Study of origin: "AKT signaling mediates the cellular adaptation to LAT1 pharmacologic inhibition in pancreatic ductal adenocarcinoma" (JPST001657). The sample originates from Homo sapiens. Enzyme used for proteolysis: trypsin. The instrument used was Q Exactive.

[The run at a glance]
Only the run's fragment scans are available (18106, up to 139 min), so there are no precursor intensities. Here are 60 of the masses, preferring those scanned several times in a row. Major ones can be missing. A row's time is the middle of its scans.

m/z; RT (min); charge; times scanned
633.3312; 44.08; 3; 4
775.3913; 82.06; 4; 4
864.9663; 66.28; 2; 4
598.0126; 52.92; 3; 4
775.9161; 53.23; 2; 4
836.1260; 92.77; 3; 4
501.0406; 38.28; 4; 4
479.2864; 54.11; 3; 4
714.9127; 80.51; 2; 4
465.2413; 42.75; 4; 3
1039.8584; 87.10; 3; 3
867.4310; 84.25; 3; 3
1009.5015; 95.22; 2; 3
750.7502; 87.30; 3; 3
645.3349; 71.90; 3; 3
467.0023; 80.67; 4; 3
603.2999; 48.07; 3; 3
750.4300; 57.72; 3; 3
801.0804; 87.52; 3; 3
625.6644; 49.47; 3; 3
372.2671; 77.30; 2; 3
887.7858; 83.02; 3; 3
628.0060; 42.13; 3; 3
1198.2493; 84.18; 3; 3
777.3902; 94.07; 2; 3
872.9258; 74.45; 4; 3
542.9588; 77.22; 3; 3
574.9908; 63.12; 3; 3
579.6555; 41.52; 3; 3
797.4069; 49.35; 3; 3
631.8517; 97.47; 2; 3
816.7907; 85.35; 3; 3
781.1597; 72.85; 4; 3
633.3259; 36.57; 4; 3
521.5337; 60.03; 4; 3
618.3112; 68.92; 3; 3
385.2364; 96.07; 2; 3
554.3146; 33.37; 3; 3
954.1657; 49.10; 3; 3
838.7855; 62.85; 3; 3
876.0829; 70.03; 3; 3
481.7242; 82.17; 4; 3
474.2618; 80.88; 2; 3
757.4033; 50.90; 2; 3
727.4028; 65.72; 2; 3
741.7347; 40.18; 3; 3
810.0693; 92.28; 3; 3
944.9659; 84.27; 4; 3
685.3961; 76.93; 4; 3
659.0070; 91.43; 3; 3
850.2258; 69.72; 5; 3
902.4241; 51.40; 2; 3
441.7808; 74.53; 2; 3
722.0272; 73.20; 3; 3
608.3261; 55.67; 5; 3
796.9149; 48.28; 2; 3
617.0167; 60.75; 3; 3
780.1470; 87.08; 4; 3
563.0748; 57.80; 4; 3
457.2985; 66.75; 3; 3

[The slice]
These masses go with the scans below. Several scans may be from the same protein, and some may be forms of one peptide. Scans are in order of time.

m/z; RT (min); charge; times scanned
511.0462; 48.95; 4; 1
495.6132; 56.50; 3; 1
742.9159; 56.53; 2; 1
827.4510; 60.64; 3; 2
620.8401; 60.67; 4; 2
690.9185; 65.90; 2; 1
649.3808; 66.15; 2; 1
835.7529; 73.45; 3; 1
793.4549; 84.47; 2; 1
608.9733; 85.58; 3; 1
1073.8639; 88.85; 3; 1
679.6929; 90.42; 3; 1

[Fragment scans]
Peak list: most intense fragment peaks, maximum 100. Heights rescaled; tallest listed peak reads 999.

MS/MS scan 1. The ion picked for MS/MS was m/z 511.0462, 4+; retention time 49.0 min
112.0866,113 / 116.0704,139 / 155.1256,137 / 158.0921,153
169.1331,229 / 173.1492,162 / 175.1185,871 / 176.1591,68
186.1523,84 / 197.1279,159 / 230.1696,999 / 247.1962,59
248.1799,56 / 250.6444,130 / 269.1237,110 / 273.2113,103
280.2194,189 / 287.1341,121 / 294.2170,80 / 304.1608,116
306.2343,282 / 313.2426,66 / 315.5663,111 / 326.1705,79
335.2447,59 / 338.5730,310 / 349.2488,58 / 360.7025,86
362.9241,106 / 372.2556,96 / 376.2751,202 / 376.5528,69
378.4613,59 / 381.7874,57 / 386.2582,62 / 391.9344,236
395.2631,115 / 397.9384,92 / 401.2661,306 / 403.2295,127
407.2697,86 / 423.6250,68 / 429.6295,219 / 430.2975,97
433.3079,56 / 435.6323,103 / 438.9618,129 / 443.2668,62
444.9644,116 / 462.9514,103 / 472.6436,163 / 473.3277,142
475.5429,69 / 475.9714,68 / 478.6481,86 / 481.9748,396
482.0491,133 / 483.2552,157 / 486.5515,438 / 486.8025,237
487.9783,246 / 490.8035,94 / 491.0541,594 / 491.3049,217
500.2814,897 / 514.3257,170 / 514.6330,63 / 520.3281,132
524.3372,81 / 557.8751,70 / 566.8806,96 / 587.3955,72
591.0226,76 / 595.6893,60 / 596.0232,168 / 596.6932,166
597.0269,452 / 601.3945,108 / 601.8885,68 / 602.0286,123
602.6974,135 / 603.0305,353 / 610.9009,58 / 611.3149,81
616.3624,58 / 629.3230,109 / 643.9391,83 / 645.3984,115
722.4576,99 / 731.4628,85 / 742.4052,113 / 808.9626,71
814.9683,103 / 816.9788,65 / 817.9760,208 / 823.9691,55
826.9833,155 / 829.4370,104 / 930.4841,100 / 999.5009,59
Fragment ions:
175.1185 y(1)
304.1608 y(2)
403.2295 y(3)
500.2814 y(4)
250.6444 y(4)++
629.3230 y(5)
742.4052 y(6)
829.4370 y(7)
930.4841 y(8)
294.2170 b(1)++
315.5663 b(2)+++
514.6330 b(7)+++
158.0921 y(1)-NH3
287.1341 y(2)-NH3
483.2552 y(4)-NH3
611.3149 y(5)-H2O
999.5009 y(9)-H3PO4
557.8751 b(4)-H3PO4++
601.3945 b(5)-H3PO4++
722.4576 b(7)-H3PO4++
486.5515 p-H3PO4++++
326.1705 int EPV
112.0866 immonium R-NH3
230.1696 intact tag
486.8025 p-H3PO4++++ iso1
Best match: (+229.16)-K(+229.16)K(+229.16)S(+79.97)TSLEPVER
Posterior probability: 85%
Alternative assignments: (+229.16)-K(+229.16)K(+229.16)ST(+79.97)SLEPVER (10%)
Protein: Actin filament-associated protein 1-like 2 (AFAP1L2, Q8N4X5)

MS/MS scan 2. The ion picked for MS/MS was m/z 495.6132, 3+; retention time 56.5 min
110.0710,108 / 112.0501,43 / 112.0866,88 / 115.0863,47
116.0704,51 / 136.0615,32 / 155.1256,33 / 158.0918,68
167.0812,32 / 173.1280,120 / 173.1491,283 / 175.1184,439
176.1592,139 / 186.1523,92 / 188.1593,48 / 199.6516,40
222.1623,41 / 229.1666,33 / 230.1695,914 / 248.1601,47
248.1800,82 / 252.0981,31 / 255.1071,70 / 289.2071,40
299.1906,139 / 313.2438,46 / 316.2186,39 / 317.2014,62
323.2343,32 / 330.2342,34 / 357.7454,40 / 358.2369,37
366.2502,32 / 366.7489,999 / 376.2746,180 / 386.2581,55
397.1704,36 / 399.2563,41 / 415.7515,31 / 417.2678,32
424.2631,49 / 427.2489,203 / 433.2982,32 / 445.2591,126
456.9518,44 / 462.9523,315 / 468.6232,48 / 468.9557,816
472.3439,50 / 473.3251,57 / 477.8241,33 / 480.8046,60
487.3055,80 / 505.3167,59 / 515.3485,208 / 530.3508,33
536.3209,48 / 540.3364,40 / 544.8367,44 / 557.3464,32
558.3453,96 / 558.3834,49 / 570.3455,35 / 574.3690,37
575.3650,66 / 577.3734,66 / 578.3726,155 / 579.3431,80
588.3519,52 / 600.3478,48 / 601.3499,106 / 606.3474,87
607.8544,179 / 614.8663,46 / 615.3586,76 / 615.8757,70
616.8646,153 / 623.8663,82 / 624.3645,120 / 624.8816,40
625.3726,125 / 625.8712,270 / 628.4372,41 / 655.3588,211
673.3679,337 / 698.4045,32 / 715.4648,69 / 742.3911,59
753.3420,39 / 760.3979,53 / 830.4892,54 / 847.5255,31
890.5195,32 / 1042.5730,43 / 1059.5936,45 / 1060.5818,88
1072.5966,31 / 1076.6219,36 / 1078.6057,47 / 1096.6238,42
Fragment ions:
175.1184 y(1)
323.2343 y(3)++
366.7489 y(4)++
847.5255 y(5)
424.2631 y(5)++
480.8046 y(6)++
544.8367 y(7)++
397.1704 b(1)
753.3420 b(4)
158.0918 y(1)-NH3
515.3485 y(2)-NH3
628.4372 y(3)-NH3
715.4648 y(4)-NH3
357.7454 y(4)-H2O++
358.2369 y(4)-NH3++
830.4892 y(5)-NH3
415.7515 y(5)-NH3++
536.3209 y(7)-NH3++
427.2489 b(2)-H3PO4
540.3364 b(3)-H3PO4
655.3588 b(4)-H3PO4
742.3911 b(5)-H3PO4
462.9523 p-H3PO4+++
558.3834 int SLK(+229.16)
112.0866 immonium R-NH3
230.1695 intact tag
Best match: (+229.16)-S(+79.97)QLDSLK(+229.16)R
Posterior probability: 99%
Alternative assignments: none
Protein: Phosphatidate phosphatase LPIN1 (LPIN1, Q14693)

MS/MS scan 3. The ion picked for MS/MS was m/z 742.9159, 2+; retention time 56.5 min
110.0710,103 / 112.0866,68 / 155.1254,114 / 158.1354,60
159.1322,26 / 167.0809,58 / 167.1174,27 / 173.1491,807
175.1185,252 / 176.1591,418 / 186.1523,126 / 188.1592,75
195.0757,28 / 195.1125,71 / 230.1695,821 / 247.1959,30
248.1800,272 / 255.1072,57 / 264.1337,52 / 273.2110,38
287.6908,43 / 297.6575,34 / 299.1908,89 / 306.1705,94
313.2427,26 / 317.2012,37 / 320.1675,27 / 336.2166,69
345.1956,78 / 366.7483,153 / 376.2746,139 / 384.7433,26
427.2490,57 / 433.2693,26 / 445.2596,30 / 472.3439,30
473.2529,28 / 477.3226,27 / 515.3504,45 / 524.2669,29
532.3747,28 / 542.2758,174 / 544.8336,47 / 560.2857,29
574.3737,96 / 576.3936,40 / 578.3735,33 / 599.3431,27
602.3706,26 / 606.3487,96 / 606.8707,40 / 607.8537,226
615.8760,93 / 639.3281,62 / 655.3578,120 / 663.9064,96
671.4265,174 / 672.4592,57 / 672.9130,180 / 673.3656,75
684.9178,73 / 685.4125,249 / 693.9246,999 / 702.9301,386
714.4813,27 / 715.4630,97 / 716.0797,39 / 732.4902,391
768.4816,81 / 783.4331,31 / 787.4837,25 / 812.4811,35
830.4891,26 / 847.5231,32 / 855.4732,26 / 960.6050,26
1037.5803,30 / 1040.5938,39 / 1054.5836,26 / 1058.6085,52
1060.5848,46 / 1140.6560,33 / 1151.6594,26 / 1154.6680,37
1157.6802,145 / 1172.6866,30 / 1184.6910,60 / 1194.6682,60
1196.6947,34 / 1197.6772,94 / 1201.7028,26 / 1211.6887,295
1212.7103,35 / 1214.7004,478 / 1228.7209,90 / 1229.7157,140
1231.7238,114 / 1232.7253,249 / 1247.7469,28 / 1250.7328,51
The same neutral mass as scan 2, at another charge and at about the same time. Recurring here: that scan's y(1), y(4)++, y(5) and y(7)++.
Fragment ions:
175.1185 y(1)
532.3747 y(2)
732.4902 y(4)
366.7483 y(4)++
847.5231 y(5)
960.6050 y(6)
544.8336 y(7)++
515.3504 y(2)-NH3
714.4813 y(4)-H2O
715.4630 y(4)-NH3
830.4891 y(5)-NH3
427.2490 b(2)-H3PO4
655.3578 b(4)-H3PO4
855.4732 b(6)-H3PO4
606.8707 b(7)-H3PO4++
693.9246 p-H3PO4++
112.0866 immonium R-NH3
230.1695 intact tag
Best match: (+229.16)-S(+79.97)QLDSLK(+229.16)R
Posterior probability: 99%
Alternative assignments: none
Protein: Phosphatidate phosphatase LPIN1 (LPIN1, Q14693)

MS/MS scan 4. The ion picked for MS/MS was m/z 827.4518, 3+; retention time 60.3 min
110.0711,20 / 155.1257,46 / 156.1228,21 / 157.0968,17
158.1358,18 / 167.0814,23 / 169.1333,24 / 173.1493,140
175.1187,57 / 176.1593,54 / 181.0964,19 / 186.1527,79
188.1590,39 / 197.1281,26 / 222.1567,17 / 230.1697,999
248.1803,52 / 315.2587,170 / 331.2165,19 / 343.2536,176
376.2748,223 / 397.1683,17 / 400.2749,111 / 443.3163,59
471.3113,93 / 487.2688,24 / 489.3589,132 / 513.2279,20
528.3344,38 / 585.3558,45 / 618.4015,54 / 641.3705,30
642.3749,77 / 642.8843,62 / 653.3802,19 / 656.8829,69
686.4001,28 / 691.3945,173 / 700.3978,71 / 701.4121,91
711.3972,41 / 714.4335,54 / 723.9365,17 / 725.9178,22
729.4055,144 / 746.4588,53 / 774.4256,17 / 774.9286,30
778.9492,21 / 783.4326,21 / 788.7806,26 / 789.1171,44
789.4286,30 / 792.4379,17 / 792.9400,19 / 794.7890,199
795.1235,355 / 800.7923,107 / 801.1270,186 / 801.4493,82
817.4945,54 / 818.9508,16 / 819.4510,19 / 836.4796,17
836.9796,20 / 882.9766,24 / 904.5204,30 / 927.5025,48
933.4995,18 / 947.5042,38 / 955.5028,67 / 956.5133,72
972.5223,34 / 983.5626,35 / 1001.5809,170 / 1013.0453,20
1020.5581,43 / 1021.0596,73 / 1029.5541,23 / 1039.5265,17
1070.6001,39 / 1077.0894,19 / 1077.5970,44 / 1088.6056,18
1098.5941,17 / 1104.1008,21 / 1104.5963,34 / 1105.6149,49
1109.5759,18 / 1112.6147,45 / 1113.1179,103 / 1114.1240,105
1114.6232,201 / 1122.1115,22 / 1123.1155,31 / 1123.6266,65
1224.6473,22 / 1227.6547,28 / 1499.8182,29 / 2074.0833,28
Fragment ions:
376.2748 y(1)
489.3589 y(2)
618.4015 y(3)
746.4588 y(4)
817.4945 y(5)
904.5204 y(6)
1001.5809 y(7)
343.2536 b(1)
400.2749 b(2)
471.3113 b(3)
528.3344 b(4)
585.3558 b(5)
642.3749 b(6)
729.4055 b(7)
955.5028 b(9)
656.8829 b(10)++
983.5626 y(7)-H2O
1070.6001 y(8)-H3PO4
714.4335 y(9)-H3PO4++
778.9492 y(10)-H3PO4++
1020.5581 y(17)-H3PO4++
711.3972 b(7)-H2O
691.3945 b(11)-H3PO4++
783.4326 b(13)-H3PO4++
818.9508 b(14)-H3PO4++
882.9766 b(15)-H3PO4++
947.5042 b(16)-H3PO4++
315.2587 a(1)
443.3163 a(3)
701.4121 a(7)
927.5025 a(9)
794.7890 p-H3PO4+++
513.2279 int PSAQE
230.1697 intact tag
795.1235 p-H3PO4+++ iso1
819.4510 b(14)-H3PO4++ iso1
956.5133 b(9) iso1
1021.0596 y(17)-H3PO4++ iso1
Best match: (+229.16)-LGAGGGSPEK(+229.16)S(+79.97)PSAQELK(+229.16)
Posterior probability: 99%
Alternative assignments: none
Protein: E3 ubiquitin-protein ligase CHIP (STUB1, Q9UNE7)

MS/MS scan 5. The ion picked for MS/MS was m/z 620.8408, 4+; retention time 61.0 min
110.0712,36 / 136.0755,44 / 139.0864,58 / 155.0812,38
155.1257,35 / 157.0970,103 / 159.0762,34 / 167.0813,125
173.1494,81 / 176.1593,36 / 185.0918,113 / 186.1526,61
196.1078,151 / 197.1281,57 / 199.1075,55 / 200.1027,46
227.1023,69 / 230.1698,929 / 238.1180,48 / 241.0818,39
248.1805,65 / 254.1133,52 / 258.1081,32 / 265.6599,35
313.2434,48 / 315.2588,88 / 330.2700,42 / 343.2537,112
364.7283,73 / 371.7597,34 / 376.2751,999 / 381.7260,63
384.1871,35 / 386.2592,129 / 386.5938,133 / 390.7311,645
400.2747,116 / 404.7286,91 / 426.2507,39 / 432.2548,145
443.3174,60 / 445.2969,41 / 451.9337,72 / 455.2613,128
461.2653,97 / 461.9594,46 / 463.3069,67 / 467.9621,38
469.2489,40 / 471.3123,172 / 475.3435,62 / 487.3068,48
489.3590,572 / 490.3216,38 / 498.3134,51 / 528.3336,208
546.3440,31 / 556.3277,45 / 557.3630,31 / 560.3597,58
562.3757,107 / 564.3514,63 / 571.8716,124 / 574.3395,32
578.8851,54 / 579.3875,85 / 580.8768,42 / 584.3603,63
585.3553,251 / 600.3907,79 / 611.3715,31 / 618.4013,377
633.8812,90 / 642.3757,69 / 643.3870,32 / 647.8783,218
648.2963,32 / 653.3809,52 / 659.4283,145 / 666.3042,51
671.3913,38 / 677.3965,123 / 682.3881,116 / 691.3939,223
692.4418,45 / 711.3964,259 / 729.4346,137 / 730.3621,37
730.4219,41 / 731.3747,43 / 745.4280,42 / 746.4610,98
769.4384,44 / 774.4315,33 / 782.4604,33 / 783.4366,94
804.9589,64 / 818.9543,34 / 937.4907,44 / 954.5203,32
The same neutral mass as scan 4, at another charge. A modification may sit on another residue here, which would move the fragments between the two sites. Shared peaks include that scan's b(3), b(4), b(5), b(6), y(1), y(2), y(3) and y(4).
Fragment ions:
376.2751 y(1)
489.3590 y(2)
618.4013 y(3)
746.4610 y(4)
343.2537 b(1)
400.2747 b(2)
471.3123 b(3)
528.3336 b(4)
585.3553 b(5)
642.3757 b(6)
600.3907 y(3)-H2O
729.4346 y(4)-NH3
364.7283 y(4)-H2O++
711.3964 b(7)-H3PO4
937.4907 b(9)-H3PO4
647.8783 b(10)-H3PO4++
691.3939 b(11)-H3PO4++
731.3747 b(11)-H2O++
783.4366 b(13)-H3PO4++
818.9543 b(14)-H3PO4++
315.2588 a(1)
443.3174 a(3)
557.3630 a(5)
157.0970 int SP-CO
159.0762 int SA
167.0813 int SP-H2O
185.0918 int SP
199.1075 int PE-CO
200.1027 int AQ
227.1023 int PE
258.1081 int QE
384.1871 int PSAQ
445.2969 int K(+229.16)S
487.3068 int EK(+229.16)
556.3277 int EK(+229.16)S-H2O
574.3395 int EK(+229.16)S
584.3603 int PEK(+229.16)
671.3913 int PEK(+229.16)S
230.1698 intact tag
Best match: (+229.16)-LGAGGGS(+79.97)PEK(+229.16)SPSAQELK(+229.16)
Posterior probability: 99%
Alternative assignments: none
Protein: E3 ubiquitin-protein ligase CHIP (STUB1, Q9UNE7)

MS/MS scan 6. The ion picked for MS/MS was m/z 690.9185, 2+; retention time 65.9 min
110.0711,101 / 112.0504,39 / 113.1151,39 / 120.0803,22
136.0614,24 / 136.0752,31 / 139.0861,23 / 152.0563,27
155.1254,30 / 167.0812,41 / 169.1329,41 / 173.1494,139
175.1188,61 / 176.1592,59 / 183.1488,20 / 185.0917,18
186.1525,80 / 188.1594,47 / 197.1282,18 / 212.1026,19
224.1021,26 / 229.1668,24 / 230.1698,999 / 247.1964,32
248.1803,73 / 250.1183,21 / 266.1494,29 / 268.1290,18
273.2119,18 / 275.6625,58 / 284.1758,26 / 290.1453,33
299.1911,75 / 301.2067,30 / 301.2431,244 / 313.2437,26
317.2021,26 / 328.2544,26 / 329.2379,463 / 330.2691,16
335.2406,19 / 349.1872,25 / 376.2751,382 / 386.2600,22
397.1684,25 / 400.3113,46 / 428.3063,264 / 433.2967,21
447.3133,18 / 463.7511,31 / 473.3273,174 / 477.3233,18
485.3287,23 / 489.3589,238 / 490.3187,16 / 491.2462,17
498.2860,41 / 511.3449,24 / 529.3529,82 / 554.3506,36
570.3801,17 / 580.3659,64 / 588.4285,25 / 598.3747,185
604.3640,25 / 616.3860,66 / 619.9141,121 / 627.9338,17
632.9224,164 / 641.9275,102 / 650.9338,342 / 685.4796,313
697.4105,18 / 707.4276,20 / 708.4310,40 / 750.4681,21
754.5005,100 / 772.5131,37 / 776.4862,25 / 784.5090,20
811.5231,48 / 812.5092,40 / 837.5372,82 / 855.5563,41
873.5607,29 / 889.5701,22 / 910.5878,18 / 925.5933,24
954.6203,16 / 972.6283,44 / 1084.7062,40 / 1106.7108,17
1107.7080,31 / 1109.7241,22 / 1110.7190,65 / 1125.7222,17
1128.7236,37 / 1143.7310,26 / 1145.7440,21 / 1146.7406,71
Fragment ions:
376.2751 y(1)
489.3589 y(2)
588.4285 y(3)
685.4796 y(4)
329.2379 b(1)
428.3063 b(2)
529.3529 b(3)
754.5005 y(5)-H3PO4
855.5563 y(6)-H3PO4
954.6203 y(7)-H3PO4
511.3449 b(3)-H2O
598.3747 b(4)-H3PO4
301.2431 a(1)
400.3113 a(2)
641.9275 p-H3PO4++
230.1698 intact tag
Best match: (+229.16)-VVTS(+79.97)PVLK(+229.16)
Posterior probability: 98%
Alternative assignments: none
Protein: DNA repair-scaffolding protein (SPIDR, Q14159)

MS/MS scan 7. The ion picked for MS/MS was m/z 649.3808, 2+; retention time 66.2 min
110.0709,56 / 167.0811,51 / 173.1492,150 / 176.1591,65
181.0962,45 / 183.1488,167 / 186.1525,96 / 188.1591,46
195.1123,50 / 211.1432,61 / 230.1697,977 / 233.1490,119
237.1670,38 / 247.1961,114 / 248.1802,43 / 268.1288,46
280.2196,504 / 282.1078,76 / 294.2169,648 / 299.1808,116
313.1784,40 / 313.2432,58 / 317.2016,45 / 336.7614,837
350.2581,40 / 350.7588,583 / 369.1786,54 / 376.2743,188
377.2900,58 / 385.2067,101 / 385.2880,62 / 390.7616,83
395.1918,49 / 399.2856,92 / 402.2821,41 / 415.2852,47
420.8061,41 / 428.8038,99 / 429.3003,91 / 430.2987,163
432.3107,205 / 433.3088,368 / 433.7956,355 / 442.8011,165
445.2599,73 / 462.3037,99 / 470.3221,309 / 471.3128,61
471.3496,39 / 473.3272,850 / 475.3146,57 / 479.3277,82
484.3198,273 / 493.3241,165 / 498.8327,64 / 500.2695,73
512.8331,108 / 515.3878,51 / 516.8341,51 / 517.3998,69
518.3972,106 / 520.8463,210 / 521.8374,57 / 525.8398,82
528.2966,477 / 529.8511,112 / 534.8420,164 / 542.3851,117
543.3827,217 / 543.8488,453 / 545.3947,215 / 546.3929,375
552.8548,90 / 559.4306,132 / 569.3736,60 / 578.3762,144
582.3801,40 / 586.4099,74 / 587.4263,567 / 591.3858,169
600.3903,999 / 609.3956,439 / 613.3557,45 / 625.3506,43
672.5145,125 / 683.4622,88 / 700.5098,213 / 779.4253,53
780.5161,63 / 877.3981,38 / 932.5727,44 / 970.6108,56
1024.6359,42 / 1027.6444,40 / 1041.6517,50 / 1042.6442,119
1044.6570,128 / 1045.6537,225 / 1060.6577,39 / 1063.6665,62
Fragment ions:
233.1490 y(2)
587.4263 b(1)
700.5098 b(2)
442.8011 b(4)++
500.2695 y(5)-H3PO4
613.3557 y(6)-H3PO4
433.7956 b(4)-H2O++
484.3198 b(5)-H3PO4++
534.8420 b(6)-H3PO4++
559.4306 a(1)
672.5145 a(2)
600.3903 p-H3PO4++
230.1697 intact tag
Best match: (+229.16)-K(+229.16)LPST(+79.97)TL
Posterior probability: 65%
Alternative assignments: (+229.16)-K(+229.16)LPS(+79.97)TTL (35%)
Protein: Ribosomal protein S6 kinase alpha-1 (RPS6KA1, Q15418)

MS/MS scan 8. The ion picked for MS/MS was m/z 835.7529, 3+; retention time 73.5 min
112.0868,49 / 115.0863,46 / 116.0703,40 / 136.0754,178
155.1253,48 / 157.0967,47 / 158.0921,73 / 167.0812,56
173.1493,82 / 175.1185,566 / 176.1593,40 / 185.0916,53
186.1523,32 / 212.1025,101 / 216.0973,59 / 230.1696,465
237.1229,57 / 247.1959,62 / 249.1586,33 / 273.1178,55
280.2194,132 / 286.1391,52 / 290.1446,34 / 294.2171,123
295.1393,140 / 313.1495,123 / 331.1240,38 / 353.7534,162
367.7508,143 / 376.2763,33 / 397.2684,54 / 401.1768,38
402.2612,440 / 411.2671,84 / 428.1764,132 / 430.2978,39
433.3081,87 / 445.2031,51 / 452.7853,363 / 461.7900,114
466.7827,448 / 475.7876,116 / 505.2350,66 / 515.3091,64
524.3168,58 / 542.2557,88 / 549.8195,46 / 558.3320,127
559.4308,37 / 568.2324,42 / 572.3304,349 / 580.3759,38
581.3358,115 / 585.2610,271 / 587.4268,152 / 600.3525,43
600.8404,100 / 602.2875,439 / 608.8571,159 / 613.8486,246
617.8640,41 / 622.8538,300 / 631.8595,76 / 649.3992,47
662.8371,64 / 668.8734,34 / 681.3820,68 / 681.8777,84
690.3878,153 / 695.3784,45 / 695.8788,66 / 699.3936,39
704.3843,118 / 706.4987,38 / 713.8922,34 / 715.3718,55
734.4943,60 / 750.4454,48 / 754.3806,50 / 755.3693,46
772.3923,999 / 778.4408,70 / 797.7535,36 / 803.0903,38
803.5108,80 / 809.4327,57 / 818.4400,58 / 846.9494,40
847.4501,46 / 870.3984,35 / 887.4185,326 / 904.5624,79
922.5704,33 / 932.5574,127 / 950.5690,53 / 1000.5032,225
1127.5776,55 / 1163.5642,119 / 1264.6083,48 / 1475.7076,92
Fragment ions:
175.1185 y(1)
290.1446 y(2)
505.2350 y(4)
602.2875 y(5)
715.3718 y(6)
772.3923 y(7)
887.4185 y(8)
1000.5032 y(9)
1163.5642 y(10)
1264.6083 y(11)
1475.7076 y(13)
587.4268 b(1)
294.2171 b(1)++
734.4943 b(2)
367.7508 b(2)++
1127.5776 b(5)
158.0921 y(1)-NH3
273.1178 y(2)-NH3
401.1768 y(3)-NH3
585.2610 y(5)-NH3
754.3806 y(7)-H2O
755.3693 y(7)-NH3
870.3984 y(8)-NH3
803.5108 b(3)-H3PO4
402.2612 b(3)-H3PO4++
932.5574 b(4)-H3PO4
466.7827 b(4)-H3PO4++
515.3091 b(5)-H3PO4++
572.3304 b(6)-H3PO4++
622.8538 b(7)-H3PO4++
662.8371 b(7)-H2O++
704.3843 b(8)-H3PO4++
818.4400 b(10)-H3PO4++
846.9494 b(11)-H3PO4++
559.4308 a(1)
706.4987 a(2)
803.0903 p-H3PO4+++
157.0967 int PS-CO
167.0812 int PS-H2O
185.0916 int PS
212.1025 int PN
216.0973 int NT
286.1391 int IDG
295.1393 int PNT-H2O
313.1495 int PNT
331.1240 int SQD
428.1764 int PSQD
112.0868 immonium R-NH3
136.0754 immonium Y
230.1696 intact tag
847.4501 b(11)-H3PO4++ iso1
Best match: (+229.16)-K(+229.16)FS(+79.97)EPNTYIDGLPSQDR
Posterior probability: 99%
Alternative assignments: none
Protein: Actin filament-associated protein 1-like 2 (AFAP1L2, Q8N4X5)

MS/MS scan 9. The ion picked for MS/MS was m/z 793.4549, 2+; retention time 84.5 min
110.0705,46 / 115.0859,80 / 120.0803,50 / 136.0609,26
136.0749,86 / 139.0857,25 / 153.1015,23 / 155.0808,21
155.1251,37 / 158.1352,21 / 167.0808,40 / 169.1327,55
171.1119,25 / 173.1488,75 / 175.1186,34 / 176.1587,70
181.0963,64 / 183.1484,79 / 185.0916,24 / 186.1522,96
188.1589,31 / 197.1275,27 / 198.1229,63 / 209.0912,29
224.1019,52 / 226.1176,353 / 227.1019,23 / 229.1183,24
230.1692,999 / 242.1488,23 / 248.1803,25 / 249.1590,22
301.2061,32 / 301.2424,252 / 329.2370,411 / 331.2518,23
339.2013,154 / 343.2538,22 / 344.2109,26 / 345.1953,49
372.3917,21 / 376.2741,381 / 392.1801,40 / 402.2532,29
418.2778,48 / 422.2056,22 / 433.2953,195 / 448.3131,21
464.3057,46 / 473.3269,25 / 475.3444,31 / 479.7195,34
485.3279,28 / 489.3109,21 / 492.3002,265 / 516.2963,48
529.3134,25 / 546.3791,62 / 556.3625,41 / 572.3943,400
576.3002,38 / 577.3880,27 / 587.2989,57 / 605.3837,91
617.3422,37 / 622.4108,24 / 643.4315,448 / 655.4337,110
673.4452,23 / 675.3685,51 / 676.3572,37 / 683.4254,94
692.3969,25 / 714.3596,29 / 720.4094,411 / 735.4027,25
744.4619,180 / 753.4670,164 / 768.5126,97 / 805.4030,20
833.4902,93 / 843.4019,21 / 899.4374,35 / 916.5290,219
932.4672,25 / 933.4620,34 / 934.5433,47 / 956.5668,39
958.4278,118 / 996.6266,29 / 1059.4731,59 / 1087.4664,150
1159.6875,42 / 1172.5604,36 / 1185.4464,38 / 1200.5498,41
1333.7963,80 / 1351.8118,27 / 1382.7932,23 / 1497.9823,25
Fragment ions:
376.2741 y(1)
475.3444 y(2)
572.3943 y(3)
329.2370 b(1)
492.3002 b(2)
605.3837 b(3)
720.4094 b(4)
833.4902 b(5)
655.4337 y(4)-H3PO4
735.4027 y(4)-H2O
768.5126 y(5)-H3PO4
996.6266 y(7)-H3PO4
1159.6875 y(8)-H3PO4
916.5290 b(6)-H3PO4
301.2424 a(1)
464.3057 a(2)
577.3880 a(3)
744.4619 p-H3PO4++
392.1801 int YLD
136.0749 immonium Y
230.1692 intact tag
Best match: (+229.16)-VYLDLT(+79.97)PVK(+229.16)
Posterior probability: 99%
Alternative assignments: none
Protein: Actin filament-associated protein 1-like 2 (AFAP1L2, Q8N4X5)

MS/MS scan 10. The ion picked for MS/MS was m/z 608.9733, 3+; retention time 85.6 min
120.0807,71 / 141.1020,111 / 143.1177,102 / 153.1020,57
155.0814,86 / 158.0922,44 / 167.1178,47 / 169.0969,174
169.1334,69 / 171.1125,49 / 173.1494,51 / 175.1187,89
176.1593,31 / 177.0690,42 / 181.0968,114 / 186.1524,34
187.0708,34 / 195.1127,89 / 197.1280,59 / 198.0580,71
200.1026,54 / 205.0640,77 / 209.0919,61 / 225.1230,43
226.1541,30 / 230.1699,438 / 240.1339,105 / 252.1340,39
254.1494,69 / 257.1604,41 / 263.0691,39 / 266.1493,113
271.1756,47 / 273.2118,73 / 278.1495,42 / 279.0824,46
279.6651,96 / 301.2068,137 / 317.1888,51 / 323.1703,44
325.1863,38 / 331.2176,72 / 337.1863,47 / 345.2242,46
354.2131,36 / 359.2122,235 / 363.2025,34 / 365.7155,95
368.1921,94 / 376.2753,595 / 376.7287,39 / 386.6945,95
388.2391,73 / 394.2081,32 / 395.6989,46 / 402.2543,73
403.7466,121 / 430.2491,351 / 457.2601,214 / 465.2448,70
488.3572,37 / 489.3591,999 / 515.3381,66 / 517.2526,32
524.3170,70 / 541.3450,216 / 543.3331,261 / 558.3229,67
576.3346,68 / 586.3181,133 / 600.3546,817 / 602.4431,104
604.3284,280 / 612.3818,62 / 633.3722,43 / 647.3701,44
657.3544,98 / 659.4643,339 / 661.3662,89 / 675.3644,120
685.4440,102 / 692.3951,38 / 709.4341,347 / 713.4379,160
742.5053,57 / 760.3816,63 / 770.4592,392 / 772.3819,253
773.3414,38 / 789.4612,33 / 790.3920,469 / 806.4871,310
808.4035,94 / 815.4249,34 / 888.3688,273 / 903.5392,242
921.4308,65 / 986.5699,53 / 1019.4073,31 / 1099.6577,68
Fragment ions:
376.2753 y(1)
489.3591 y(2)
602.4431 y(3)
659.4643 y(4)
301.2068 b(1)
388.2391 b(2)
773.3414 b(5)
888.3688 b(6)
1019.4073 b(7)
742.5053 y(5)-CH4SO
457.2601 b(3)-H3PO4
604.3284 b(4)-H3PO4
675.3644 b(5)-H3PO4
790.3920 b(6)-H3PO4
921.4308 b(7)-H3PO4
273.2118 a(1)
120.0807 immonium F
230.1699 intact tag
Best match: (+229.16)-ASS(+79.97)FADMM(+15.99)GILK(+229.16)
Posterior probability: 98%
Alternative assignments: none
Protein: Mitochondrial fission regulator 1-like (MTFR1L, Q9H019)

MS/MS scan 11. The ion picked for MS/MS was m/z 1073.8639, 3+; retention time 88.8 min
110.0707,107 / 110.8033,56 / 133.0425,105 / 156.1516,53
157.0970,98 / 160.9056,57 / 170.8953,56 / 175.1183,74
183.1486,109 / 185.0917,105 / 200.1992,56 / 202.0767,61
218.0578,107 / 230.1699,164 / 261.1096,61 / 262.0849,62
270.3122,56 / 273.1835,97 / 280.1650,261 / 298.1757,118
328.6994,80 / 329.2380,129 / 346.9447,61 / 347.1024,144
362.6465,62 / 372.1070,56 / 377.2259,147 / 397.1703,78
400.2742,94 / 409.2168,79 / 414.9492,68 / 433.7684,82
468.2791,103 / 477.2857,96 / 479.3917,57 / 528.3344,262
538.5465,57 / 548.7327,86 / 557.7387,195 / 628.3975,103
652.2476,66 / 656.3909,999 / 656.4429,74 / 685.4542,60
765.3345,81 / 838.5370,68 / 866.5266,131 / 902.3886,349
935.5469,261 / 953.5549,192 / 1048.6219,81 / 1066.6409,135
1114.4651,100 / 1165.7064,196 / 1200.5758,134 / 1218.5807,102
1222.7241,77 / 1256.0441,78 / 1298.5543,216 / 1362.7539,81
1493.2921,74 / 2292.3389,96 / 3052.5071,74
Fragment ions:
175.1183 y(1)
409.2168 y(3)
652.2476 y(4)
765.3345 y(5)
902.3886 y(6)
1114.4651 y(8)
557.7387 y(8)++
1298.5543 y(10)
329.2380 b(1)
400.2742 b(2)
528.3344 b(3)
656.3909 b(4)
866.5266 b(6)
953.5549 b(7)
1066.6409 b(8)
1165.7064 b(9)
1222.7241 b(10)
548.7327 y(8)-H2O++
935.5469 b(7)-H2O
1048.6219 b(8)-H2O
628.3975 a(4)
838.5370 a(6)
157.0970 int VG
185.0917 int PS
218.0578 int GC(+57.02)
280.1650 int PLS-H2O
298.1757 int PLS
347.1024 int GC(+57.02)E
397.1703 int PDPS
110.0707 immonium H
133.0425 immonium C(cam)
230.1699 intact tag
Best match: (+229.16)-VAQQPLSLVGC(+57.02)EVVPDPSPDHLY(+79.97)SFR
Posterior probability: 90%
Alternative assignments: (+229.16)-VAQQPLSLVGC(+57.02)EVVPDPSPDHLYS(+79.97)FR (5%)
Protein: Actin filament-associated protein 1-like 2 (AFAP1L2, Q8N4X5)

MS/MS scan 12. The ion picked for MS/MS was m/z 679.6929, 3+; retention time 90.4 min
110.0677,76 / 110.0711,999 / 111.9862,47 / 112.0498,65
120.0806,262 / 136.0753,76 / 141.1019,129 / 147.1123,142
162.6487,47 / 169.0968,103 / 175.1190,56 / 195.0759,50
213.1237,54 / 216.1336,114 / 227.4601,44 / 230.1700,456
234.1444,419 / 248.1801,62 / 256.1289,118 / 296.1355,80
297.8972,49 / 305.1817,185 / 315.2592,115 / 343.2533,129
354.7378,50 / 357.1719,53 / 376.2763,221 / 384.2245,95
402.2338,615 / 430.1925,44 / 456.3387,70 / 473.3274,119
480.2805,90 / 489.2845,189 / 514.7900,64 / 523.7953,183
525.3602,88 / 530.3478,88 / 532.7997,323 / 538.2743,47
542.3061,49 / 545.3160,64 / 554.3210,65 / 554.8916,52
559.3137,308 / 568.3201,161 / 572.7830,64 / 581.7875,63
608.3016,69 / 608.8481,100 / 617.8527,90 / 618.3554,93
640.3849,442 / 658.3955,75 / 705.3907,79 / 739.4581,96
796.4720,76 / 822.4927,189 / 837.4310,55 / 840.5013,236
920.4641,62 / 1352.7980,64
Fragment ions: none
Best match: unknown

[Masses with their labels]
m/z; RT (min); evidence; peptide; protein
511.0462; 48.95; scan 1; (+229.16)-K(+229.16)K(+229.16)S(+79.97)TSLEPVER (site uncertain); AFAP1L2
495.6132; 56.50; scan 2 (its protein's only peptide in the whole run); (+229.16)-S(+79.97)QLDSLK(+229.16)R; LPIN1 (rests on one peptide)
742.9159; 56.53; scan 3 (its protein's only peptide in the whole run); (+229.16)-S(+79.97)QLDSLK(+229.16)R; LPIN1 (rests on one peptide)
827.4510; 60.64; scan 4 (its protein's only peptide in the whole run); (+229.16)-LGAGGGSPEK(+229.16)S(+79.97)PSAQELK(+229.16); STUB1 (rests on one peptide)
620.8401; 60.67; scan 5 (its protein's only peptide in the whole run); (+229.16)-LGAGGGS(+79.97)PEK(+229.16)SPSAQELK(+229.16); STUB1 (rests on one peptide)
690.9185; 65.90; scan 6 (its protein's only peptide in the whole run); (+229.16)-VVTS(+79.97)PVLK(+229.16); SPIDR (rests on one peptide)
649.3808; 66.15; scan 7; (+229.16)-K(+229.16)LPST(+79.97)TL (site uncertain); RPS6KA1
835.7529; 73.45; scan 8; (+229.16)-K(+229.16)FS(+79.97)EPNTYIDGLPSQDR; AFAP1L2
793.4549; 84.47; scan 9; (+229.16)-VYLDLT(+79.97)PVK(+229.16); AFAP1L2
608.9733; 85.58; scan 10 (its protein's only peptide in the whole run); (+229.16)-ASS(+79.97)FADMM(+15.99)GILK(+229.16); MTFR1L (rests on one peptide)
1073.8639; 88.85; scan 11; (+229.16)-VAQQPLSLVGC(+57.02)EVVPDPSPDHLY(+79.97)SFR (site uncertain); AFAP1L2
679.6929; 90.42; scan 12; unassigned; -

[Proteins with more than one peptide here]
- Scans 1, 8, 9 and 11: 4 peptides of Actin filament-associated protein 1-like 2 (AFAP1L2, Q8N4X5). These scans cover residues 342-352, 391-416, 482-498 and 536-544 of its 818 residues.